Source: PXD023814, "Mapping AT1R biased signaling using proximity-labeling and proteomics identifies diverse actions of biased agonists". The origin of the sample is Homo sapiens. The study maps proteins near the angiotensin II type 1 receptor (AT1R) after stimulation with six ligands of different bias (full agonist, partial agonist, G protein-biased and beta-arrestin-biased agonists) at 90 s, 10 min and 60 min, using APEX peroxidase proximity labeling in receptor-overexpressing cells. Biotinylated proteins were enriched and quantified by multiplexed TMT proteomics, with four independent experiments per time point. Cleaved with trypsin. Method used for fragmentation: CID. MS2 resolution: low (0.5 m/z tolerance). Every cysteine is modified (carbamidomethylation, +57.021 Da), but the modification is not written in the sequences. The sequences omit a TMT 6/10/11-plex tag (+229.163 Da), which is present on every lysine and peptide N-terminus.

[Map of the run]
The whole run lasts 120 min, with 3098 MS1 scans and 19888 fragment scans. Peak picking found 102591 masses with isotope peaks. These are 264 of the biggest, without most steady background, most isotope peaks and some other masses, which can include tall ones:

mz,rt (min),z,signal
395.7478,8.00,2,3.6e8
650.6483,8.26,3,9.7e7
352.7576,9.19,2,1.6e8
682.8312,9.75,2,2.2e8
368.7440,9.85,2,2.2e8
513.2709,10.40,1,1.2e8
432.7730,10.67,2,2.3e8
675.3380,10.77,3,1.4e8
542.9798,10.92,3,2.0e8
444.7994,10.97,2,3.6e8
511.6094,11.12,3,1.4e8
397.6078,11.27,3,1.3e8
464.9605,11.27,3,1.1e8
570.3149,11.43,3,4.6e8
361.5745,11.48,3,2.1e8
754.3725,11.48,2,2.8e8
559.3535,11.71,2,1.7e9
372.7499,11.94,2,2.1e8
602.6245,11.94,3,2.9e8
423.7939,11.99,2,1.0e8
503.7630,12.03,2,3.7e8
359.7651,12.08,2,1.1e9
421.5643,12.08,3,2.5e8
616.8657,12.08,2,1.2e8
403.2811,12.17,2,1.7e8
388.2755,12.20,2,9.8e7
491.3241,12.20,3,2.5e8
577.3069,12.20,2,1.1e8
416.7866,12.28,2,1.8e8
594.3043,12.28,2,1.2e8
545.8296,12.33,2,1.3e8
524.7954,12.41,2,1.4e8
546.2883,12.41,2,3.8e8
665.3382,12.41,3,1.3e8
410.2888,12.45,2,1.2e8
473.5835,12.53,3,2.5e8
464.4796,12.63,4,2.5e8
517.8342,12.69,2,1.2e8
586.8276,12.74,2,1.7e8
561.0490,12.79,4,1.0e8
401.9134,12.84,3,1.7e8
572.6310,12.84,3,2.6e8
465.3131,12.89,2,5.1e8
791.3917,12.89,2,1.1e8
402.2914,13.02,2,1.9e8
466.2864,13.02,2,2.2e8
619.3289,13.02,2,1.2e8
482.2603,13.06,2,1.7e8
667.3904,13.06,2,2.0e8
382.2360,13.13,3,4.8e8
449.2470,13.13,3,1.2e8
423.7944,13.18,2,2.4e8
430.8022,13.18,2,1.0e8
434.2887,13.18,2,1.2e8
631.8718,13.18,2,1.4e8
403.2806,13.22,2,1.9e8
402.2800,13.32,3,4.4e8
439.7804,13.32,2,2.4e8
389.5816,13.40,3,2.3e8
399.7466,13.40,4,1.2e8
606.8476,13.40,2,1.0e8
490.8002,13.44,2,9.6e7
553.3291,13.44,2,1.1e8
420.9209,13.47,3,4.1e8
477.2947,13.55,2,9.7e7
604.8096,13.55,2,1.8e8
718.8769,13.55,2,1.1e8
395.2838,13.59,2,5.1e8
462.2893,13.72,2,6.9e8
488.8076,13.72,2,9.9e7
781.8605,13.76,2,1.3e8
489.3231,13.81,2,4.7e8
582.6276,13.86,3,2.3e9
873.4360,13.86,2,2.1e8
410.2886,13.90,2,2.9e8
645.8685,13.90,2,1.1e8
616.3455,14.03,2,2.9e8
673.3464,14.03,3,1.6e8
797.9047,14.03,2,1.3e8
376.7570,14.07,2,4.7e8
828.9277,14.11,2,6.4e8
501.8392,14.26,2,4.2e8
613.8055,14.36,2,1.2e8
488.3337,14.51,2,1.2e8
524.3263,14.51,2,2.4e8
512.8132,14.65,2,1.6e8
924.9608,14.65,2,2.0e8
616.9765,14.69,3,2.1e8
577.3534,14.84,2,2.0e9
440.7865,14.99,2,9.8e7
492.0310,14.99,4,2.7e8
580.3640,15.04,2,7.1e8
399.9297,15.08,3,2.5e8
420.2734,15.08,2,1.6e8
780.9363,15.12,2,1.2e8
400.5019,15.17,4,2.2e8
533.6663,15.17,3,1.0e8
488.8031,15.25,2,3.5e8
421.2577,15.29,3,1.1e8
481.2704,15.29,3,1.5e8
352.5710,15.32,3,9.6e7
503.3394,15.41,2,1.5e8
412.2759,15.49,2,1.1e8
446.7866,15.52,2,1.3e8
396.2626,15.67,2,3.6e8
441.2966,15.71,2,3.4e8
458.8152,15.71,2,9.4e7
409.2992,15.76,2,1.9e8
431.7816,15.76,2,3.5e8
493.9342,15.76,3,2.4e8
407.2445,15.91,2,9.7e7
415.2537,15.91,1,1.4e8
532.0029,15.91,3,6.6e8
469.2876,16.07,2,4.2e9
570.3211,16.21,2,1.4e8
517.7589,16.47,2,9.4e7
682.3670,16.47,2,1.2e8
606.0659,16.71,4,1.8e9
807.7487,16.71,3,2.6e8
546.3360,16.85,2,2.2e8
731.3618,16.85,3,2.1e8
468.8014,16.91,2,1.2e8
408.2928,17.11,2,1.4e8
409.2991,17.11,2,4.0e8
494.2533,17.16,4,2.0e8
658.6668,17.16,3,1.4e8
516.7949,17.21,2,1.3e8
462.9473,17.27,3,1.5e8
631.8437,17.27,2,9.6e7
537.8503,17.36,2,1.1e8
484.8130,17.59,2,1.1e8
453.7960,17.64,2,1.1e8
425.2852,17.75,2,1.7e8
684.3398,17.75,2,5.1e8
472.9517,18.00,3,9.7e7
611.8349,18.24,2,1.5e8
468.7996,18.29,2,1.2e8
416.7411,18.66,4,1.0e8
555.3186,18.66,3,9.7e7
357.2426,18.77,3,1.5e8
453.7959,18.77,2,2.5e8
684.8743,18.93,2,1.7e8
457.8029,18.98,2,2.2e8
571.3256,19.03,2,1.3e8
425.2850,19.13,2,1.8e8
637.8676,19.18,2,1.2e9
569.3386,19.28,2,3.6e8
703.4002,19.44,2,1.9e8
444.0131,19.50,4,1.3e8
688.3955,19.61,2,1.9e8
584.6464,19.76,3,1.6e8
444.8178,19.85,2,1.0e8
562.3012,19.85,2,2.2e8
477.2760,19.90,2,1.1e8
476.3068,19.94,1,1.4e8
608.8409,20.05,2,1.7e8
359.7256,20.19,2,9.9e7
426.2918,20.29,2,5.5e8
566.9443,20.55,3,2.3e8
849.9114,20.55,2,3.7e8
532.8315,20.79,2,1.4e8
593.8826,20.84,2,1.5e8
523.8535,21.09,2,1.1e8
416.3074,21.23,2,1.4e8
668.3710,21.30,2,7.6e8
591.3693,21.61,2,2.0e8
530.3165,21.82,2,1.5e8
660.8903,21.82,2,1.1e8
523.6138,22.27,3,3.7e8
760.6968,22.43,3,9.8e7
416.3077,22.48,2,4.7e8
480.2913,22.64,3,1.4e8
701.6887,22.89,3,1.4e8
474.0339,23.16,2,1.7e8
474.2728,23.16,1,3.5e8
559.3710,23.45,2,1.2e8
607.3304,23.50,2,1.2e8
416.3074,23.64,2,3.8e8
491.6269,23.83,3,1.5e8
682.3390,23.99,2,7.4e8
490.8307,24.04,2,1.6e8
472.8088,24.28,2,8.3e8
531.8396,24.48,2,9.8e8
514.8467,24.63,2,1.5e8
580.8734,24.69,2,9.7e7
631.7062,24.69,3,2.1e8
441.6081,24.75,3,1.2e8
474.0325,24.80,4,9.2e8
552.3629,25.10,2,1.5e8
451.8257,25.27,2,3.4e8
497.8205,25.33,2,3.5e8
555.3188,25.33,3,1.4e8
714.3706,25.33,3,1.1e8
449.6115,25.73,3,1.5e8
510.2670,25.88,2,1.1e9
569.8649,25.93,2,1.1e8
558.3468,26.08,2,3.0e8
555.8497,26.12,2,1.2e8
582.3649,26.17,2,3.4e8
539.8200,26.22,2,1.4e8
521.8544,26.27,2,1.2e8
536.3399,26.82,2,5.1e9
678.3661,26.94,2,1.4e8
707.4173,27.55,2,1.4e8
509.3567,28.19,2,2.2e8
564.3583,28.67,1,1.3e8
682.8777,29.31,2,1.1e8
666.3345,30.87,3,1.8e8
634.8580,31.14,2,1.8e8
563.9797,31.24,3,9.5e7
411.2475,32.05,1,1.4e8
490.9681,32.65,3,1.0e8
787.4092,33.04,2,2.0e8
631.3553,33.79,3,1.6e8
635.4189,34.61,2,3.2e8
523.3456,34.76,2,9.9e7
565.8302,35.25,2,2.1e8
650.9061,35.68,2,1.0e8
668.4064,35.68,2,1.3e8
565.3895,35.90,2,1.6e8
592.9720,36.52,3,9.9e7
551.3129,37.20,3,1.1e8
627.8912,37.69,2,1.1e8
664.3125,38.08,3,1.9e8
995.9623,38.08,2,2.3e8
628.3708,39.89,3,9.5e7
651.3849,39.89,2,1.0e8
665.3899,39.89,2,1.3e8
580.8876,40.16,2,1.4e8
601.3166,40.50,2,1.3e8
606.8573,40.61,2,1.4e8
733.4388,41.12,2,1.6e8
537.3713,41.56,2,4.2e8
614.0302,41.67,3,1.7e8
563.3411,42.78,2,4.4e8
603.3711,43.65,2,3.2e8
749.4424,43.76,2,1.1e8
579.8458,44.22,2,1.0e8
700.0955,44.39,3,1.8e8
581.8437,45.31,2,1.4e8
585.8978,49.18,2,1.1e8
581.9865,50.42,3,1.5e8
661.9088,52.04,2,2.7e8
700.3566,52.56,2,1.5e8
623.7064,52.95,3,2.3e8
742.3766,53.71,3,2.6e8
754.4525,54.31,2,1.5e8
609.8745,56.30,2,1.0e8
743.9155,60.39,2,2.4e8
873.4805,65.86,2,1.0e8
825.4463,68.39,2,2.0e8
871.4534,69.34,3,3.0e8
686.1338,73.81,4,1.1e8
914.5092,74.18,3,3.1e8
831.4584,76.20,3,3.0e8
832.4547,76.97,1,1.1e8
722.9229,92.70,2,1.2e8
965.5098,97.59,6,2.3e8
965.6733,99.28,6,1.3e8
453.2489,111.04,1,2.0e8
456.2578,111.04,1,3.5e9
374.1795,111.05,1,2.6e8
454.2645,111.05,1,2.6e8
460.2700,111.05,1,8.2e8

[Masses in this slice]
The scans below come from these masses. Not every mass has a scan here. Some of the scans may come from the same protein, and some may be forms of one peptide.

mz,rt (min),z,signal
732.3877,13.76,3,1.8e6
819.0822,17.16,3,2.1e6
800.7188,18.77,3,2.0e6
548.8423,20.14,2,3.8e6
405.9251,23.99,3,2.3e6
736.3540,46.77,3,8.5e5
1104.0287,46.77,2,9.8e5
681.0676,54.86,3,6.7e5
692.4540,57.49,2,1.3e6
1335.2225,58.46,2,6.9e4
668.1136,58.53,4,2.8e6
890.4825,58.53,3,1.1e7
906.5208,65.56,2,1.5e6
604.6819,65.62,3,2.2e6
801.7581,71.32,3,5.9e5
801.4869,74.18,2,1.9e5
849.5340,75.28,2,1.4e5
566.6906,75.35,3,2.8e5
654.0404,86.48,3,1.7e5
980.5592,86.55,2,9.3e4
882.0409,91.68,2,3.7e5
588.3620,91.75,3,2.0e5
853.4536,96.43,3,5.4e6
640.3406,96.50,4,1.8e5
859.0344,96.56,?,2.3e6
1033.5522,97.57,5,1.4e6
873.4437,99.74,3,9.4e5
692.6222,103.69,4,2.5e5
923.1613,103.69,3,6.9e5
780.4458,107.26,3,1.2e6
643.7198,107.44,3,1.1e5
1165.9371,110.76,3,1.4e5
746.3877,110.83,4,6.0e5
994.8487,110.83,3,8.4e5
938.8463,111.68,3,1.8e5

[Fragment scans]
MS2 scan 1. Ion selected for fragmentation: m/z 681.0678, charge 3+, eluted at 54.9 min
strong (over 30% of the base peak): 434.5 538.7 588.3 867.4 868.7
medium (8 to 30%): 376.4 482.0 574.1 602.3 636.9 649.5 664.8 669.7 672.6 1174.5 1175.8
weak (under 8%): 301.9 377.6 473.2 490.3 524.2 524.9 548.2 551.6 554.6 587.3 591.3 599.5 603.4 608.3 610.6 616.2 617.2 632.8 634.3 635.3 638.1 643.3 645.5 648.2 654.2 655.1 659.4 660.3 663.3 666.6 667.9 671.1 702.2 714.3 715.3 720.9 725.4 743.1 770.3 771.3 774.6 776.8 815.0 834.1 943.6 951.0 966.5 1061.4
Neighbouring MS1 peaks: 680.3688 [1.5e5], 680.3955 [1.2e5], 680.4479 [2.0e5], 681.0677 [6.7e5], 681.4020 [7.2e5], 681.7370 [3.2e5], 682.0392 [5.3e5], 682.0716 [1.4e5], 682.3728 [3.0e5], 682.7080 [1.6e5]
Candidate sequences:
  YLHVGYIVPPAPEK (moderate)
Peak labels: 376.4: y1 | 434.5: y6^2 | 482.0: b6^2 | 538.7: b7^2 | 588.3: b8^2 | 602.3: y3 | 603.4: y3+i | 643.3: b3 | 770.3: y5 | 771.3: y5+i | 867.4: y6 | 966.5: y7 | 1174.5: b8

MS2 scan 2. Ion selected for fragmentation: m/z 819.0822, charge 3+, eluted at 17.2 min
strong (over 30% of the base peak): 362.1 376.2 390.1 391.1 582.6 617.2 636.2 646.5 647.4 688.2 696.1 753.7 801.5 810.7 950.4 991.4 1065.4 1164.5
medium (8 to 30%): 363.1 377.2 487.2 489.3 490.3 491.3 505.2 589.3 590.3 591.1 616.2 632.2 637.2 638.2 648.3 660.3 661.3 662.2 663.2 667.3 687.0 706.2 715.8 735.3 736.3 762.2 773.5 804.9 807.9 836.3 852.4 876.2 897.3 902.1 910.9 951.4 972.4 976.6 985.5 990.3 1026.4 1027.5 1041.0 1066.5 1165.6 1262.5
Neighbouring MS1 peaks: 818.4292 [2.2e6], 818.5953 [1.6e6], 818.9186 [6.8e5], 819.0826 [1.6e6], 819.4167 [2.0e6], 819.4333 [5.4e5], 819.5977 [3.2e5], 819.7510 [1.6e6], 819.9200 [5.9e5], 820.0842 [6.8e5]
Candidate sequences:
  QEPQGQEHQVDNTVMEK (very strong)
Peak labels: 376.2: y1 | 487.2: b2 | 505.2: y2 | 636.2: y3 | 637.2: y3+i | 646.5: b9^2 | 696.1: b10^2 | 715.8: y10^2 | 735.3: y4 | 736.3: y4+i | 753.7: b11^2 | 801.5: b12-H2O^2 | 810.7: b12^2 | 836.3: y5 | 897.3: b6 | 910.9: b14^2 | 950.4: y6 | 951.4: y6+i | 1026.4: b7 | 1065.4: y7 | 1066.5: y7+i | 1164.5: y8 | 1165.6: y8+i

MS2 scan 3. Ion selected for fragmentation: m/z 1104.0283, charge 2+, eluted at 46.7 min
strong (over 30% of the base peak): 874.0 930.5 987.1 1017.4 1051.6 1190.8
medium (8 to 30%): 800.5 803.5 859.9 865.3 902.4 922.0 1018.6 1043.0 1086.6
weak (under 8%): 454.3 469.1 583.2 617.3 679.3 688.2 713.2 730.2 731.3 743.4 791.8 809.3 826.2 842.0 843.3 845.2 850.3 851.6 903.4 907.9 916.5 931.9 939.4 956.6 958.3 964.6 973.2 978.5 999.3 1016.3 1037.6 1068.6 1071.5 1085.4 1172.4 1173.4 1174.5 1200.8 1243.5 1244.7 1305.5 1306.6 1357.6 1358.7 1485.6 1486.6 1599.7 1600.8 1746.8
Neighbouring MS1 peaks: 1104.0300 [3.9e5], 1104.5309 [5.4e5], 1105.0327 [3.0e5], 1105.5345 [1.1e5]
Candidate sequences:
  SHYADVDPENQNFLLES (very strong)
Peak labels: 454.3: b2 | 617.3: b3 | 688.2: b4 | 800.5: b12^2 | 803.5: b5 | 850.3: y7 | 865.3: b13-NH3^2 or b13-H2O^2 | 874.0: b13^2 | 902.4: b6 | 903.4: b6+i | 930.5: b14^2 | 987.1: b15^2 | 999.3: b7-H2O | 1017.4: b7 | 1018.6: b7+i | 1051.6: b16^2 | 1243.5: b9 | 1244.7: b9+i | 1305.5: y11 | 1306.6: y11+i | 1357.6: b10 | 1358.7: b10+i | 1485.6: b11 | 1486.6: b11+i | 1599.7: b12 | 1600.8: b12+i | 1746.8: b13

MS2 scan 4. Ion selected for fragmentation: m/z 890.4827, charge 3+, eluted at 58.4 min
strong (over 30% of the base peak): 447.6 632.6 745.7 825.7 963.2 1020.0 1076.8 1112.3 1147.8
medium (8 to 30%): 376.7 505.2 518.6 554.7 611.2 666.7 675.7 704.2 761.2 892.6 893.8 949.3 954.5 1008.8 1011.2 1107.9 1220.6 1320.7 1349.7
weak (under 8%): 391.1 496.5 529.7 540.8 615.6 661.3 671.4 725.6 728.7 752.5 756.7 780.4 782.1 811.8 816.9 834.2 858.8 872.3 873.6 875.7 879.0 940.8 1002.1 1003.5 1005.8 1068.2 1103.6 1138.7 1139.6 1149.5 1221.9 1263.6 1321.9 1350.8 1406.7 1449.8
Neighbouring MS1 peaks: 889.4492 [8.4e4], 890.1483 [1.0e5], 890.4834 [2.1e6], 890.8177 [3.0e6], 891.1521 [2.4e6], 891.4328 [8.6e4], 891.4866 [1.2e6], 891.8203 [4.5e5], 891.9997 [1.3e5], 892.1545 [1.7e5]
Candidate sequences:
  LGEHNIDVLEGNEQFINAAK (very strong)
Peak labels: 376.7: y1 | 391.1: b5^2 | 447.6: y2 or b6^2 | 505.2: b7^2 | 518.6: y3 | 554.7: b8^2 | 611.2: b9^2 | 615.6: y4-NH3 | 632.6: y4 | 661.3: y10^2 | 666.7: b4 or b10-H2O^2 | 675.7: b10^2 | 704.2: b11^2 | 725.6: y11^2 | 728.7: y5-NH3 | 745.7: y5 | 761.2: b12^2 | 782.1: y12^2 | 825.7: b13^2 | 892.6: y6 | 963.2: b15^2 | 1008.8: b7 | 1020.0: b16^2 | 1076.8: b17^2 | 1107.9: b8 | 1112.3: b18^2 | 1147.8: b19^2 | 1220.6: b9 | 1320.7: y10 | 1349.7: b10 | 1350.8: b10+i | 1449.8: y11

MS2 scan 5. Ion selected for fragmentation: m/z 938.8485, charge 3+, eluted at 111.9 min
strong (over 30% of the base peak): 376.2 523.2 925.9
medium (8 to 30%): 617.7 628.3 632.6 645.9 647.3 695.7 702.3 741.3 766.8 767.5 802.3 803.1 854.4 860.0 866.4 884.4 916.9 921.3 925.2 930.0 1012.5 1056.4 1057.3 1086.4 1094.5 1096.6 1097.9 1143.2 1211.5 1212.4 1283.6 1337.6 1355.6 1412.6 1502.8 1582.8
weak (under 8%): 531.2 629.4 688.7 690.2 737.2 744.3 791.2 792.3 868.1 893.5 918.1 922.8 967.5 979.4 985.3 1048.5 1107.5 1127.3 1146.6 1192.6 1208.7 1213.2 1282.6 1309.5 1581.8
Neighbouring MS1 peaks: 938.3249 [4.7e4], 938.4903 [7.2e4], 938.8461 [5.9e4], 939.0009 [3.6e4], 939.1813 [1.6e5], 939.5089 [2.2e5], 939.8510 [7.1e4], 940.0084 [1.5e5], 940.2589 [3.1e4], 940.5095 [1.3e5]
Candidate sequences:
  VAIDILIEHGLEAYQEFLVQER (very strong)
Peak labels: 531.2: y4 | 617.7: b9^2 | 628.3: b4 | 629.4: b4+i | 645.9: b10^2 | 702.3: b11^2 | 741.3: b5 | 766.8: b12^2 | 802.3: b13^2 | 854.4: b6 | 860.0: y14^2 | 884.4: b14^2 | 967.5: b7 | 1012.5: b16^2 | 1048.5: y8 | 1086.4: b17^2 | 1094.5: y18^2 | 1096.6: b8 | 1211.5: y9 | 1212.4: y9+i | 1282.6: y10 | 1581.8: y13

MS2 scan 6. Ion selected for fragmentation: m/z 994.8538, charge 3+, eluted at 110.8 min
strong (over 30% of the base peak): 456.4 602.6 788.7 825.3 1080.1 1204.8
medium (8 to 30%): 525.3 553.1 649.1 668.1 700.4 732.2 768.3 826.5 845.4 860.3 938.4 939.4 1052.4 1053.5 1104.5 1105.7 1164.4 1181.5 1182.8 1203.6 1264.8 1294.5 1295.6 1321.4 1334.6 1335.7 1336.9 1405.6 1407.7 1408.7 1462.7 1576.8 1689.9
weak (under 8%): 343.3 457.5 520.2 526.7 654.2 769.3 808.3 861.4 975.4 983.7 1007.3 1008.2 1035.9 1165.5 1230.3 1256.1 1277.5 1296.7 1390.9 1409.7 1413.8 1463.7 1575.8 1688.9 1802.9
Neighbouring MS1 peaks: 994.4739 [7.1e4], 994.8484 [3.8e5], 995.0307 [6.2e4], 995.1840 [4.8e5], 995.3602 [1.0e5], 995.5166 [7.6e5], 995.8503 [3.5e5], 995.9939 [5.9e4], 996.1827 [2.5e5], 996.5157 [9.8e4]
Candidate sequences:
  IIPFCDEVMQLLLENLGNENVHR (very strong)
Peak labels: 343.3: b1 | 456.4: b2 | 457.5: b2+i | 525.3: a3 or y4 | 526.7: y9^2 | 602.6: b8^2 | 654.2: y5 | 700.4: b4 | 768.3: y6 | 769.3: y6+i | 788.7: b11^2 | 808.3: y7-NH3 | 825.3: y7 | 845.4: b12^2 | 860.3: b5 | 861.4: b5+i | 938.4: y8 | 939.4: y8+i | 975.4: b6 | 1052.4: y9 | 1053.5: y9+i | 1104.5: b7 | 1164.4: y10-NH3 | 1165.5: y10-NH3+i | 1181.5: y10 | 1203.6: b8 | 1294.5: y11 | 1334.6: b9 | 1335.7: b9+i | 1407.7: y12 | 1408.7: y12+i | 1462.7: b10 | 1463.7: b10+i | 1575.8: b11 | 1688.9: b12

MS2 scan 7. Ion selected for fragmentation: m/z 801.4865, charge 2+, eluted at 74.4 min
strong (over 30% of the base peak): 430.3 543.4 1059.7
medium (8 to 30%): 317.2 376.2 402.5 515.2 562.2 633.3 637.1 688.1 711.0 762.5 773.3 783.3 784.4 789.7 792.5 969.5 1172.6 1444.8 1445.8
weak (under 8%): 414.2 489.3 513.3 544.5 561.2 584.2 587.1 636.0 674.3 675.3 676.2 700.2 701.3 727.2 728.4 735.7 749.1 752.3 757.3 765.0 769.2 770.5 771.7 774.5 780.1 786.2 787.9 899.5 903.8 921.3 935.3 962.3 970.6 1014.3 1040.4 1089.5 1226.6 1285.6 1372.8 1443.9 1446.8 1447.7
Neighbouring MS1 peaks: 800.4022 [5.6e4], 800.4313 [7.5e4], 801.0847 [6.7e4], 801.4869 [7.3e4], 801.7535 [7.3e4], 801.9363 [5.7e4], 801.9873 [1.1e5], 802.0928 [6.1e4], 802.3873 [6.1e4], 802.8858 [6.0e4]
Candidate sequences:
  SLLPSLEAWK (very strong)
Peak labels: 317.2: b1 | 376.2: y1 | 402.5: a2 | 430.3: b2 | 515.2: a3 | 543.4: b3 | 544.5: b3+i | 562.2: y2 | 633.3: y3 | 727.2: b5 | 762.5: y4 | 792.5: p-H2O^2 | 969.5: b7 | 970.6: b7+i | 1040.4: b8 | 1059.7: y7 | 1172.6: y8 | 1226.6: b9 | 1285.6: y9

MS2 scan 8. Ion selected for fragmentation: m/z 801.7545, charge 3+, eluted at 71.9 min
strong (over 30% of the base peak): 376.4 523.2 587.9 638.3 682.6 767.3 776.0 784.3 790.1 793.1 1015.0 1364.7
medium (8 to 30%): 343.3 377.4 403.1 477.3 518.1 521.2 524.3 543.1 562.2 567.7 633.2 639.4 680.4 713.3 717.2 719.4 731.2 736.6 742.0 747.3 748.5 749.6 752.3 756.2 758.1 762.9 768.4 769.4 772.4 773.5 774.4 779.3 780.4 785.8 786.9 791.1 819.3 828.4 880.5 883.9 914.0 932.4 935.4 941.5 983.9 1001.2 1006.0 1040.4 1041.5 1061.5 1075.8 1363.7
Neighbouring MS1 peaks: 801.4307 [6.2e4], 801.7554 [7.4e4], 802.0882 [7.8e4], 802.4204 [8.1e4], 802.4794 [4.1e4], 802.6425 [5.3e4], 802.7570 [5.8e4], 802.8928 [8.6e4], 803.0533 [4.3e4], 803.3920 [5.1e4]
Candidate sequences:
  LQLYGQTCAVCLEDFK (very strong)
Peak labels: 343.3: b1 | 376.4: y1 | 377.4: y1+i | 523.2: y2 | 524.3: y2+i | 633.2: b9^2 | 638.3: y3 | 639.4: y3+i | 682.6: b10^2 | 736.6: y10^2 | 747.3: b4 | 748.5: b4+i | 767.3: y4 | 768.4: y4+i | 880.5: y5 | 932.4: b6 | 1015.0: b15^2 | 1040.4: y6 | 1041.5: y6+i | 1363.7: b10

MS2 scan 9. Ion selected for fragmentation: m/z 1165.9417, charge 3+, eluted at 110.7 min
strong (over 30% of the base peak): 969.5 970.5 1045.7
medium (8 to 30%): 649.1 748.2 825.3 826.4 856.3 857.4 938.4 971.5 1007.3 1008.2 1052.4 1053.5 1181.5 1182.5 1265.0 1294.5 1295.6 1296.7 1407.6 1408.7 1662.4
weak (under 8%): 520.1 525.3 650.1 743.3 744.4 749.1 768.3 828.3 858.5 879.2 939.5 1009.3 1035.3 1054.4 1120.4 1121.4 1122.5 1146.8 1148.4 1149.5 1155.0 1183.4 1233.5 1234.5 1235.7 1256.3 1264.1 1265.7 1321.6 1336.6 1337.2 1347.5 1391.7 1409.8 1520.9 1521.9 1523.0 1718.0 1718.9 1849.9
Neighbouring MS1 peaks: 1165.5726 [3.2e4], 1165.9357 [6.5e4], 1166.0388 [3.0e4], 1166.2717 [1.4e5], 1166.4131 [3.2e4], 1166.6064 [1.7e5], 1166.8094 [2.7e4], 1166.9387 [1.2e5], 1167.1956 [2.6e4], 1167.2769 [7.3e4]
Relative to scan 6, this peptide measures about 513.26 Da heavier. Recurring here: that scan's y6, y7, y8, y9, y10, y11 and y12. Shifted by that mass: scan 6's b1 to 856.3 (b6 here), b2 to 969.5 (b7 here).
Candidate sequences:
  ALQSNIIPFCDEVMQLLLENLGNENVHR (strong)
Peak labels: 743.3: b5 | 744.4: b5+i | 768.3: y6 | 825.3: y7 | 826.4: y7+i | 856.3: b6 | 857.4: b6+i | 938.4: y8 | 939.5: y8+i | 969.5: b7 | 970.5: b7+i | 1035.3: y9-NH3 | 1052.4: y9 | 1053.5: y9+i | 1181.5: y10 | 1264.1: y21^2 | 1294.5: y11 | 1407.6: y12

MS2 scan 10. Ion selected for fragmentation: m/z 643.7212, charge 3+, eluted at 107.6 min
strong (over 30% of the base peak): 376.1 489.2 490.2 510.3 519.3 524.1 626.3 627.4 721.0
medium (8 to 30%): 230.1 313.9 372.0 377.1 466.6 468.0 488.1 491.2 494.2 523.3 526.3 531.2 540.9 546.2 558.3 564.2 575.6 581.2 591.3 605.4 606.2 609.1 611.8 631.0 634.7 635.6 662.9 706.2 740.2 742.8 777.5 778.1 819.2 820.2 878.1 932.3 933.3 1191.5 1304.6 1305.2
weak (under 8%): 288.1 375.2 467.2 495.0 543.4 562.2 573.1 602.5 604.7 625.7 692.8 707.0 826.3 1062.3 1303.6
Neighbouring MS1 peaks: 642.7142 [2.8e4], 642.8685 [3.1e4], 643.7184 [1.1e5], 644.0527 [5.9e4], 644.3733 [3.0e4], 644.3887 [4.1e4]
Candidate sequences:
  FLDTLLEELHLK (very strong)
Peak labels: 313.9: y3^2 | 376.1: y1 | 466.6: b6^2 | 489.2: y2 | 531.2: b7^2 | 626.3: y3 | 627.4: y3+i | 662.9: y9^2 | 706.2: b4 | 721.0: b10^2 | 777.5: b11^2 | 1303.6: b9

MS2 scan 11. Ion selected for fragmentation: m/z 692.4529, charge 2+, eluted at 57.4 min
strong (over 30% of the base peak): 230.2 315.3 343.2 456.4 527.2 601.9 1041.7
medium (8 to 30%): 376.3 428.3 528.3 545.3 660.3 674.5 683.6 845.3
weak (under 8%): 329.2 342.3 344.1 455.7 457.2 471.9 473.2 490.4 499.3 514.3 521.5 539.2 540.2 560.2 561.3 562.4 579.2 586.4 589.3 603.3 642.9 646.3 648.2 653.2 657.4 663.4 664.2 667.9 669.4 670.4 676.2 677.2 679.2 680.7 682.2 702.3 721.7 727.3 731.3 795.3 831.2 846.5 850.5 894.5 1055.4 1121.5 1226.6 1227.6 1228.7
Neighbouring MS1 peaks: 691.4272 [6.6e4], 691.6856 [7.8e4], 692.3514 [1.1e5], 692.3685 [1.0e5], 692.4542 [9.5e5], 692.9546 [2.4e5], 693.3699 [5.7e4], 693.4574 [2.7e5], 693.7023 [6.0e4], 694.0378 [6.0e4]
Candidate sequences:
  IPIEIVNK (very strong)
Peak labels: 315.3: a1 | 343.2: b1 | 376.3: y1 | 490.4: y2 | 521.5: y7^2 | 589.3: y3 | 683.6: p-H2O^2 | 894.5: b6 | 1041.7: y7

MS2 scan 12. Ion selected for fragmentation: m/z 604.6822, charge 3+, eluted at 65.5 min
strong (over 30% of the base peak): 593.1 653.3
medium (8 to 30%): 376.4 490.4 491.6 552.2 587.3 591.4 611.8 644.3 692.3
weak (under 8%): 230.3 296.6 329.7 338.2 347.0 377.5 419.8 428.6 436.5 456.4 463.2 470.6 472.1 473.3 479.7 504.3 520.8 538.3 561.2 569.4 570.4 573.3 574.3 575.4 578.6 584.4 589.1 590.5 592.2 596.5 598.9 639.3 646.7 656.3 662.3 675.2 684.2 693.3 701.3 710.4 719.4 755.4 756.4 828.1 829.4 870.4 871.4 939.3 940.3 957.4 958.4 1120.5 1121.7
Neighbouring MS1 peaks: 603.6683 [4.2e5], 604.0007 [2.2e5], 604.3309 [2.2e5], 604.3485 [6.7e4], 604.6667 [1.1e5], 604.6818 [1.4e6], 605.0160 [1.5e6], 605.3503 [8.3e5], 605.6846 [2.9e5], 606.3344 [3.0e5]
Candidate sequences:
  LIIWDSYTTNK (very strong)
Peak labels: 376.4: y1 | 377.5: y1+i | 473.3: y2-NH3 | 490.4: y2 | 491.6: y2+i | 569.4: b3 | 574.3: y3-NH3 | 591.4: y3 | 592.2: y3+i | 611.8: b8^2 | 653.3: b9-H2O^2 | 692.3: y4 | 693.3: y4+i | 957.4: b6

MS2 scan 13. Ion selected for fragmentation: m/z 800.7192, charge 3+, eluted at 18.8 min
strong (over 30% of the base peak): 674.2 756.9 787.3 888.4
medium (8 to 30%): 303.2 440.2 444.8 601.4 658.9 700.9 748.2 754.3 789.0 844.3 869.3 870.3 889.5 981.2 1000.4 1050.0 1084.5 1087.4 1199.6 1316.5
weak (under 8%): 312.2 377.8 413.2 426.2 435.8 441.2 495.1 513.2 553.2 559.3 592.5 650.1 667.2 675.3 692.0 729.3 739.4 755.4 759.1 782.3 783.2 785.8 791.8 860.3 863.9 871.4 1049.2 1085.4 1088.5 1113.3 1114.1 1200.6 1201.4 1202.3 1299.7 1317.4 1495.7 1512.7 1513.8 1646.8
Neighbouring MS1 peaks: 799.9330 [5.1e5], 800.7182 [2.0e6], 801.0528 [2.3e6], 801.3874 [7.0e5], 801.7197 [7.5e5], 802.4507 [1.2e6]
Candidate sequences:
  NSQDITPVDNSMDSNIHQR (very strong)
Peak labels: 303.2: y2 | 377.8: y6^2 | 413.2: b2-H2O | 440.2: y3 | 441.2: y3+i | 444.8: b6^2 | 553.2: y4 | 559.3: b3 | 601.4: y10^2 | 658.9: y11^2 | 667.2: y5 | 674.2: b4 | 675.3: b4+i | 700.9: b11^2 | 748.2: y13-NH3^2 or y13-H2O^2 | 754.3: y6 | 755.4: y6+i | 756.9: y13^2 | 787.3: b5 | 860.3: a6 | 863.9: y15^2 | 869.3: y7 | 888.4: b6 | 889.5: b6+i | 981.2: b16^2 | 1000.4: y8 | 1084.5: b8 | 1085.4: b8+i | 1087.4: y9 | 1088.5: y9+i | 1199.6: b9 | 1200.6: b9+i | 1201.4: y10 | 1202.3: y10+i | 1316.5: y11 | 1317.4: y11+i | 1512.7: y13 | 1513.8: y13+i | 1646.8: b13

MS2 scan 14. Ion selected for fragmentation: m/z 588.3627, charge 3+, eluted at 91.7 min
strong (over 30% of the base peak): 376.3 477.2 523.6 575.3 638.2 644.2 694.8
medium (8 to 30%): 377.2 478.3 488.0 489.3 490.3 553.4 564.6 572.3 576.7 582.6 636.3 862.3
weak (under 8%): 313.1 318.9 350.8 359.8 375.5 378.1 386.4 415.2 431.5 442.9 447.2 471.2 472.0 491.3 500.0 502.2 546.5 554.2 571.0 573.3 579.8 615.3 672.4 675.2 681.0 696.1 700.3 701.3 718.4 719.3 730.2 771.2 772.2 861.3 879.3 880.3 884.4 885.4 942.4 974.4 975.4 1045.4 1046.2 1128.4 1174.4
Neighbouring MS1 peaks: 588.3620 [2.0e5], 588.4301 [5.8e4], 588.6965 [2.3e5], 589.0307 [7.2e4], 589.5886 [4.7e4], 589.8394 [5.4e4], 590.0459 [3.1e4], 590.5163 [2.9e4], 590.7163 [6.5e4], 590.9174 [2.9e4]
Candidate sequences:
  TLVEVLGGEFLK (very strong)
Peak labels: 376.3: y1 | 377.2: y1+i | 442.9: b6^2 | 488.0: y7-H2O^2 | 489.3: y2 | 490.3: y2+i | 546.5: y8^2 | 564.6: b9^2 | 582.6: p-H2O^3 | 636.3: y3 | 638.2: b10^2 | 672.4: b4 | 694.8: b11^2 | 884.4: b6

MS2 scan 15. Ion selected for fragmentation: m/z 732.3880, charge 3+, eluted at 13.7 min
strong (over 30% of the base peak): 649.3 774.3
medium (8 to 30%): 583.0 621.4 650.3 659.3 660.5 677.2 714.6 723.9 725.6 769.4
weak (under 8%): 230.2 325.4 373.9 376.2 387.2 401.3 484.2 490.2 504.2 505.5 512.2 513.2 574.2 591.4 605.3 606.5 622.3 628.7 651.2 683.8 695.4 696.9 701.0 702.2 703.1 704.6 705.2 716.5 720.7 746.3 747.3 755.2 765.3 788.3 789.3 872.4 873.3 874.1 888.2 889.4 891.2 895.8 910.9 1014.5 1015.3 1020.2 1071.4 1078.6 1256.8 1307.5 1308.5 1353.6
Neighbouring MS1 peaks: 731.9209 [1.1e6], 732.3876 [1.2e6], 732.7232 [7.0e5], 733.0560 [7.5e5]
Candidate sequences:
  GPQHPPPPSGPEEPGEK (very strong)
Peak labels: 376.2: y1 | 484.2: a3 | 512.2: b3 | 513.2: b3+i | 591.4: b10^2 | 621.4: a4 | 649.3: b4 | 650.3: b4+i | 659.3: y4 | 677.2: y11^2 | 704.6: b12^2 | 725.6: y12^2 | 746.3: b5 | 774.3: y13^2 | 788.3: y5 | 1014.5: y7 | 1015.3: y7+i | 1071.4: y8

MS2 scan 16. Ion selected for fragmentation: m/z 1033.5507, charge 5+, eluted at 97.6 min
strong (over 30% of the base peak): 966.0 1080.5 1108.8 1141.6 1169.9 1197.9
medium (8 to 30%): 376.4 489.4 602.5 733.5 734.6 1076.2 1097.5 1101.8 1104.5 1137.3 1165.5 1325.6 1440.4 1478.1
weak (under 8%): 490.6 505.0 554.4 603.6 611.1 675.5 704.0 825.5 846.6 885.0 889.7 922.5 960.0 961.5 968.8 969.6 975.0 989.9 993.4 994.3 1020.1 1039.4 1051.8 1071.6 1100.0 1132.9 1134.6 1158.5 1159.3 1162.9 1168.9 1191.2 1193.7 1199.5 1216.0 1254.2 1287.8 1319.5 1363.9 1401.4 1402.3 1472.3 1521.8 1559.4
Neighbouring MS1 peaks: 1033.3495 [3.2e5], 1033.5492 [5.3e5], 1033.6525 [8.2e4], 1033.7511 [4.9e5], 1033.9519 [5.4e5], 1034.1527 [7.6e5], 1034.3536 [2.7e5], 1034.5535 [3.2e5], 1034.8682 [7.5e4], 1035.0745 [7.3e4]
Candidate sequences:
  LGEHNIDVLEGNEQFINAAKIITHPNFN(deam)GNTLDNDIMLIK (weak)
  LGEHNIDVLEGNEQFINAAKIITHPNFNGNTLDN(deam)DIMLIK (very weak)
  LGEHNIDVLEGNEQFINAAKIITHPNFNGN(deam)TLDNDIMLIK (very weak)
  LGEHNIDVLEGNEQFINAAKIITHPN(deam)FNGNTLDNDIMLIK (very weak)
The fragments leave the site open.
Peak labels under the best match: 376.4: y1 | 489.4: y2 | 490.6: y2+i | 505.0: b7^2 | 554.4: b8^2 | 602.5: y3 | 603.6: y3+i | 611.1: b9^2 | 675.5: b10^2 | 704.0: b11^2 | 733.5: y4 | 734.6: y4+i | 846.6: y5 | 889.7: b14^2 | 961.5: y6 | 1325.6: b32^3 | 1440.4: b35^3 | 1478.1: b36^3

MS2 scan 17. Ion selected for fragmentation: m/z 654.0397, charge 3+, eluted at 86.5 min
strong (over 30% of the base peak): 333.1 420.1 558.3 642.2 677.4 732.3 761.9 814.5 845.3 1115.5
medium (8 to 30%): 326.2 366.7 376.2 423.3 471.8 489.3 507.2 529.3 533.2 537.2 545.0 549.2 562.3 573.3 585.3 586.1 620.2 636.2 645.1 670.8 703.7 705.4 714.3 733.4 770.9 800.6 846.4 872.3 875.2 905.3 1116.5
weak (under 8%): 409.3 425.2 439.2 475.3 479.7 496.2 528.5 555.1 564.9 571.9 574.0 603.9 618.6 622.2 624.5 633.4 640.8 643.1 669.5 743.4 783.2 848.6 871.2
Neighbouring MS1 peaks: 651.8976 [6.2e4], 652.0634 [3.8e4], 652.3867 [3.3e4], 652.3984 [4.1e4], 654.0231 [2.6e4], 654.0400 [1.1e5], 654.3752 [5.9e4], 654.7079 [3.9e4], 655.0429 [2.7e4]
Candidate sequences:
  QLNFIPIDLGSLSSAR (very strong)
Peak labels: 333.1: y3 | 420.1: y4 | 423.3: b5^2 | 533.2: y5 | 549.2: y11-H2O^2 | 558.3: y11^2 | 585.3: b3 | 620.2: y6 | 633.4: b9-H2O^2 | 642.2: b9^2 | 670.8: b10^2 | 677.4: y7 | 705.4: b11-H2O^2 | 714.3: b4-H2O or b11^2 | 732.3: b4 | 733.4: b4+i | 761.9: b12-H2O^2 | 770.9: b12^2 | 814.5: b13^2 | 845.3: b5 | 846.4: b5+i | 905.3: y9 | 1115.5: y11 | 1116.5: y11+i

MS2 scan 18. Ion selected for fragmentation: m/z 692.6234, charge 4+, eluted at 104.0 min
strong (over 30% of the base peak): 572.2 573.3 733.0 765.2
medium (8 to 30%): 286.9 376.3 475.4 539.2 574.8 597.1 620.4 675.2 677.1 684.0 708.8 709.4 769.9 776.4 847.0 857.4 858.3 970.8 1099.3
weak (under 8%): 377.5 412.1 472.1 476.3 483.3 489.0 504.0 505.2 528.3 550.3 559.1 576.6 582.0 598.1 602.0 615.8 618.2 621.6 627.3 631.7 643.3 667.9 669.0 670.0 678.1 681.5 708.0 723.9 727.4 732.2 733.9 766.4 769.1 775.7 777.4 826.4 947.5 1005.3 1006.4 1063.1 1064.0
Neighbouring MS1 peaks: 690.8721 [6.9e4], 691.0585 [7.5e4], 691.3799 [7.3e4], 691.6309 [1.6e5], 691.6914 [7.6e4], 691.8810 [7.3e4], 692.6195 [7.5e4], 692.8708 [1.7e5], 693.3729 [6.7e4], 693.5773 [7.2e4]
Candidate sequences:
  DGTVLCELINALYPEGQAPVK plus a sodium ion in place of a proton (+21.982 Da), site not determined (strong)
Peak labels: 286.9: y3^2 | 376.3: y1 | 475.4: y2 | 476.3: y2+i | 539.2: y8^2 | 572.2: y3 | 573.3: y3+i | 620.4: y9^2 | 677.1: y10^2 | 708.8: b11^2 | 765.2: b12^2 | 857.4: b6-H2O | 970.8: b15^2 | 1063.1: b17^2

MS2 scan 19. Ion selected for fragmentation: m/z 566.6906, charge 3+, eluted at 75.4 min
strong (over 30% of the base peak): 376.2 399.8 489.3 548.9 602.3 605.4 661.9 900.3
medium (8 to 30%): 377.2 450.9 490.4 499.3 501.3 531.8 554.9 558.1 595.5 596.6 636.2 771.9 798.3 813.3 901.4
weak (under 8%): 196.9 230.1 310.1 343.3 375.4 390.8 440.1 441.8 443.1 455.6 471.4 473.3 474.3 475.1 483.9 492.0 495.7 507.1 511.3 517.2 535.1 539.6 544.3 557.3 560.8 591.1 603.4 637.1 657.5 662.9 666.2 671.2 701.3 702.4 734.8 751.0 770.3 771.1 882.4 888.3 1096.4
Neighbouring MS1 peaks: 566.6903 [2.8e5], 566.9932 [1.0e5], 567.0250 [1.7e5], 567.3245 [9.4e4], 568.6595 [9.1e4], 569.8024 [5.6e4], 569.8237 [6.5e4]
Candidate sequences:
  LPPEFSPVIIK (very strong)
Peak labels: 343.3: b1 | 376.2: y1 | 377.2: y1+i | 399.8: y5^2 | 440.1: b2 | 443.1: y6^2 | 450.9: b6^2 | 489.3: y2 | 490.4: y2+i | 499.3: b7^2 | 548.9: b8^2 | 602.3: y3 | 603.4: y3+i | 605.4: b9^2 | 661.9: b10^2 | 666.2: b4 | 701.3: y4 | 702.4: y4+i | 798.3: y5 | 813.3: b5 | 900.3: b6 | 901.4: b6+i | 1096.4: b8

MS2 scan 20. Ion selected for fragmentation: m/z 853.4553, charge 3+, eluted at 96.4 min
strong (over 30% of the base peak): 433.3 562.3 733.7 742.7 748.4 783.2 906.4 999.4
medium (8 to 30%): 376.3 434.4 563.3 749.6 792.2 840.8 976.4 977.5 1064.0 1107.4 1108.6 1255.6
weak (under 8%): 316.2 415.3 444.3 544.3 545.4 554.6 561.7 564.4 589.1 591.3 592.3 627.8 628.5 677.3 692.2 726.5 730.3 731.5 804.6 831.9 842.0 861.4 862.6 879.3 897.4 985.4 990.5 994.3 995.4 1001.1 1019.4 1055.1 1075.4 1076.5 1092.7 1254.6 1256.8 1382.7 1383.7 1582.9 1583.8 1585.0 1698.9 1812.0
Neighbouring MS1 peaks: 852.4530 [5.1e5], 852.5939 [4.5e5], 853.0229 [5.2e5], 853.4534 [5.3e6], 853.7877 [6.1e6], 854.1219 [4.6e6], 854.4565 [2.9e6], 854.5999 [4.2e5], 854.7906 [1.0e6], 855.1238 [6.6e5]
Candidate sequences:
  YGINTTDIFQTVDLWEGK (very strong)
Peak labels: 376.3: y1 | 415.3: y2-H2O | 433.3: y2 | 434.4: y2+i | 544.3: y3-H2O | 562.3: y3 | 627.8: b9^2 | 677.3: b4 | 726.5: y10^2 | 730.3: y4-H2O | 733.7: b11-H2O^2 | 742.7: b11^2 | 748.4: y4 | 783.2: y11^2 | 792.2: b12^2 | 840.8: y12^2 or b13-H2O^2 | 879.3: b6 | 906.4: b14^2 | 976.4: y6 or b7-H2O | 994.3: b7 | 995.4: b7+i | 999.4: b15^2 | 1064.0: b16^2 | 1107.4: b8 | 1254.6: b9 | 1382.7: b10 | 1582.9: b12

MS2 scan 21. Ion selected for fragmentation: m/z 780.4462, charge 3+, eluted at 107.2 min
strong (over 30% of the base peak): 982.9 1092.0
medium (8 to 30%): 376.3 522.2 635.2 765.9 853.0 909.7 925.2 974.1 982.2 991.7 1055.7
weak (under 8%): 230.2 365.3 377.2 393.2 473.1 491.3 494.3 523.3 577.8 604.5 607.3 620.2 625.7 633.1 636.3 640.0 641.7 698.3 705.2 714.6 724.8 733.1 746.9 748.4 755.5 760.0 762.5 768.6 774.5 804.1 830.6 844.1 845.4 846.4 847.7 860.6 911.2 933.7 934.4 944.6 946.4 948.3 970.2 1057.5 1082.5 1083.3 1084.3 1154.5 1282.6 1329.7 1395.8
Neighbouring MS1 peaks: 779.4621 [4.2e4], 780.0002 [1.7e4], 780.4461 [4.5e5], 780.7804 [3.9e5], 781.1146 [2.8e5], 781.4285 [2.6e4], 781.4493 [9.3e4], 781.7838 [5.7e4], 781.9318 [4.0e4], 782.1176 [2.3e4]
Candidate sequences: not identified

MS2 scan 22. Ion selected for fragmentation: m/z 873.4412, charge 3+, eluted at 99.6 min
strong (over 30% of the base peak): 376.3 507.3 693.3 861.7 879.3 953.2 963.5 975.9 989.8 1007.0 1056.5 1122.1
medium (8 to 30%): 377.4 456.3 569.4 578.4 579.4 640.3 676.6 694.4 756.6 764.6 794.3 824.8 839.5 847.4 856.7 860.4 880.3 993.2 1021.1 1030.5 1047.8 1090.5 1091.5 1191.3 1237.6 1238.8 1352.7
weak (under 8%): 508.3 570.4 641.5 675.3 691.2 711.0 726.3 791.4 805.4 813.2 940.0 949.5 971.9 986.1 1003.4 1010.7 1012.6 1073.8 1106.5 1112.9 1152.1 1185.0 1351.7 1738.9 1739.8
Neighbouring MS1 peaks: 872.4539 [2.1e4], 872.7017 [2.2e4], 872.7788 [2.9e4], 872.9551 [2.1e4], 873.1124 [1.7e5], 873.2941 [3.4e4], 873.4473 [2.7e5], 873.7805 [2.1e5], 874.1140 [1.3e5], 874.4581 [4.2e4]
Candidate sequences:
  LLLAGYDDFN(deam)CNIWDAMK (weak)
  LLLAGYDDFNCN(deam)IWDAMK (very weak)
The fragments leave the site open.
Peak labels under the best match: 376.3: y1 | 377.4: y1+i | 456.3: b2 | 507.3: y2 | 508.3: y2+i | 569.4: b3 | 570.4: b3+i | 578.4: y3 | 579.4: y3+i | 640.3: b4 | 641.5: b4+i | 675.3: y4-H2O | 691.2: y9^2 | 693.3: y4 | 694.4: y4+i | 764.6: y10^2 | 860.4: b6 | 861.7: b13-H2O^2 | 879.3: y5 | 963.5: b14^2 | 989.8: y14^2 | 1021.1: b15^2 | 1056.5: b16^2 | 1090.5: b8 | 1091.5: b8+i | 1106.5: y7 | 1112.9: b17-H2O^2 | 1122.1: b17^2 | 1237.6: b9 | 1352.7: b10 | 1739.8: b13

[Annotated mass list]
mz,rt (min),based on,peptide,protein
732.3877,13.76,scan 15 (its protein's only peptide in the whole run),GPQHPPPPSGPEEPGEK,DIAPH3 (rests on one peptide)
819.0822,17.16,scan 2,QEPQGQEHQVDNTVMEK,AMOTL1
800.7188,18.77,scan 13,NSQDITPVDNSMDSNIHQR,NEO1
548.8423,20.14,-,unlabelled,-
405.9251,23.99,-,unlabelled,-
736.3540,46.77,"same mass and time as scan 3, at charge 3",SHYADVDPENQNFLLES,SLC38A2
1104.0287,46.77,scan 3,SHYADVDPENQNFLLES,SLC38A2
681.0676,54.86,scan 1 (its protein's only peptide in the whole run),YLHVGYIVPPAPEK (uncertain),"SNX2, if the peptide is right (rests on one peptide)"
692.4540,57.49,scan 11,IPIEIVNK,STEAP2
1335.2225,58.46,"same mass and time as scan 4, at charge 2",LGEHNIDVLEGNEQFINAAK,"Trypsin (P00761) of Sus scrofa, a contaminant"
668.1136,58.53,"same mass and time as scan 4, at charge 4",LGEHNIDVLEGNEQFINAAK,"Trypsin (P00761) of Sus scrofa, a contaminant"
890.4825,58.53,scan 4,LGEHNIDVLEGNEQFINAAK,"Trypsin (P00761) of Sus scrofa, a contaminant"
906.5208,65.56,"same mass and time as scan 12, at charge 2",LIIWDSYTTNK,GNB2 (or a close relative)
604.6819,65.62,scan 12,LIIWDSYTTNK,GNB2 (or a close relative)
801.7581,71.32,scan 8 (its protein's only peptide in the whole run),LQLYGQTCAVCLEDFK,RNF122 (rests on one peptide)
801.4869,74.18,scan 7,SLLPSLEAWK,PHGDH
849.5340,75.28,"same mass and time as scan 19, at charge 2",LPPEFSPVIIK,FAM120A
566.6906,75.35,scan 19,LPPEFSPVIIK,FAM120A
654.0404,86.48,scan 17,QLNFIPIDLGSLSSAR,STEAP2
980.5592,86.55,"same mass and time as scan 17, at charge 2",QLNFIPIDLGSLSSAR,STEAP2
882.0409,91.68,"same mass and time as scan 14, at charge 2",TLVEVLGGEFLK,KPNB1
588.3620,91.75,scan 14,TLVEVLGGEFLK,KPNB1
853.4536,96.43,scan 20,YGINTTDIFQTVDLWEGK,TAGLN2
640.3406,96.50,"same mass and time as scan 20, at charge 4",YGINTTDIFQTVDLWEGK,TAGLN2
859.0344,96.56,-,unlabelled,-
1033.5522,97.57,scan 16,LGEHNIDVLEGNEQFINAAKIITHPNFN(deam)GNTLDNDIMLIK (only a guess),"Trypsin (P00761) of Sus scrofa, a contaminant, if the peptide is right"
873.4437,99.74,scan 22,LLLAGYDDFN(deam)CNIWDAMK (site uncertain),GNB2
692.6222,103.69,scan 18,DGTVLCELINALYPEGQAPVK with a sodium ion in place of a proton (+21.982 Da); the site is not settled,TAGLN2
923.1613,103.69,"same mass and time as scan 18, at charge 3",DGTVLCELINALYPEGQAPVK + a sodium ion in place of a proton (+21.982 Da) (site open),TAGLN2
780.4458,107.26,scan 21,unlabelled,-
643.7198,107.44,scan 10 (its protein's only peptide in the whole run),FLDTLLEELHLK,RPAP2 (rests on one peptide)
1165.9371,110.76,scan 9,ALQSNIIPFCDEVMQLLLENLGNENVHR,KPNB1
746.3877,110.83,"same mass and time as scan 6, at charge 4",IIPFCDEVMQLLLENLGNENVHR,KPNB1
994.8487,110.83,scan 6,IIPFCDEVMQLLLENLGNENVHR,KPNB1
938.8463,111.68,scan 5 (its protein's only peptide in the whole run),VAIDILIEHGLEAYQEFLVQER,FAM83B (rests on one peptide)

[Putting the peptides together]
- Scans 6, 9 and 14: 3 peptides of Importin subunit beta-1 (KPNB1, Q14974). These scans cover residues 634-645 and 680-707 of its 876 residues.
- Scans 11 and 17: 2 peptides of Metalloreductase STEAP2 (STEAP2, Q8NFT2). These scans cover residues 184-199 and 250-257 of its 490 residues.
- Scans 12 and 22: 2 peptides of Guanine nucleotide-binding protein G(I)/G(S)/G(T) subunit beta-2 (GNB2, P62879). These scans cover residues 79-89 and 284-301 of its 340 residues. 1 of the peptides could also come from a close relative.
- Scans 18 and 20: 2 peptides of Transgelin-2 (TAGLN2, P37802). These scans cover residues 58-78 and 103-120 of its 199 residues.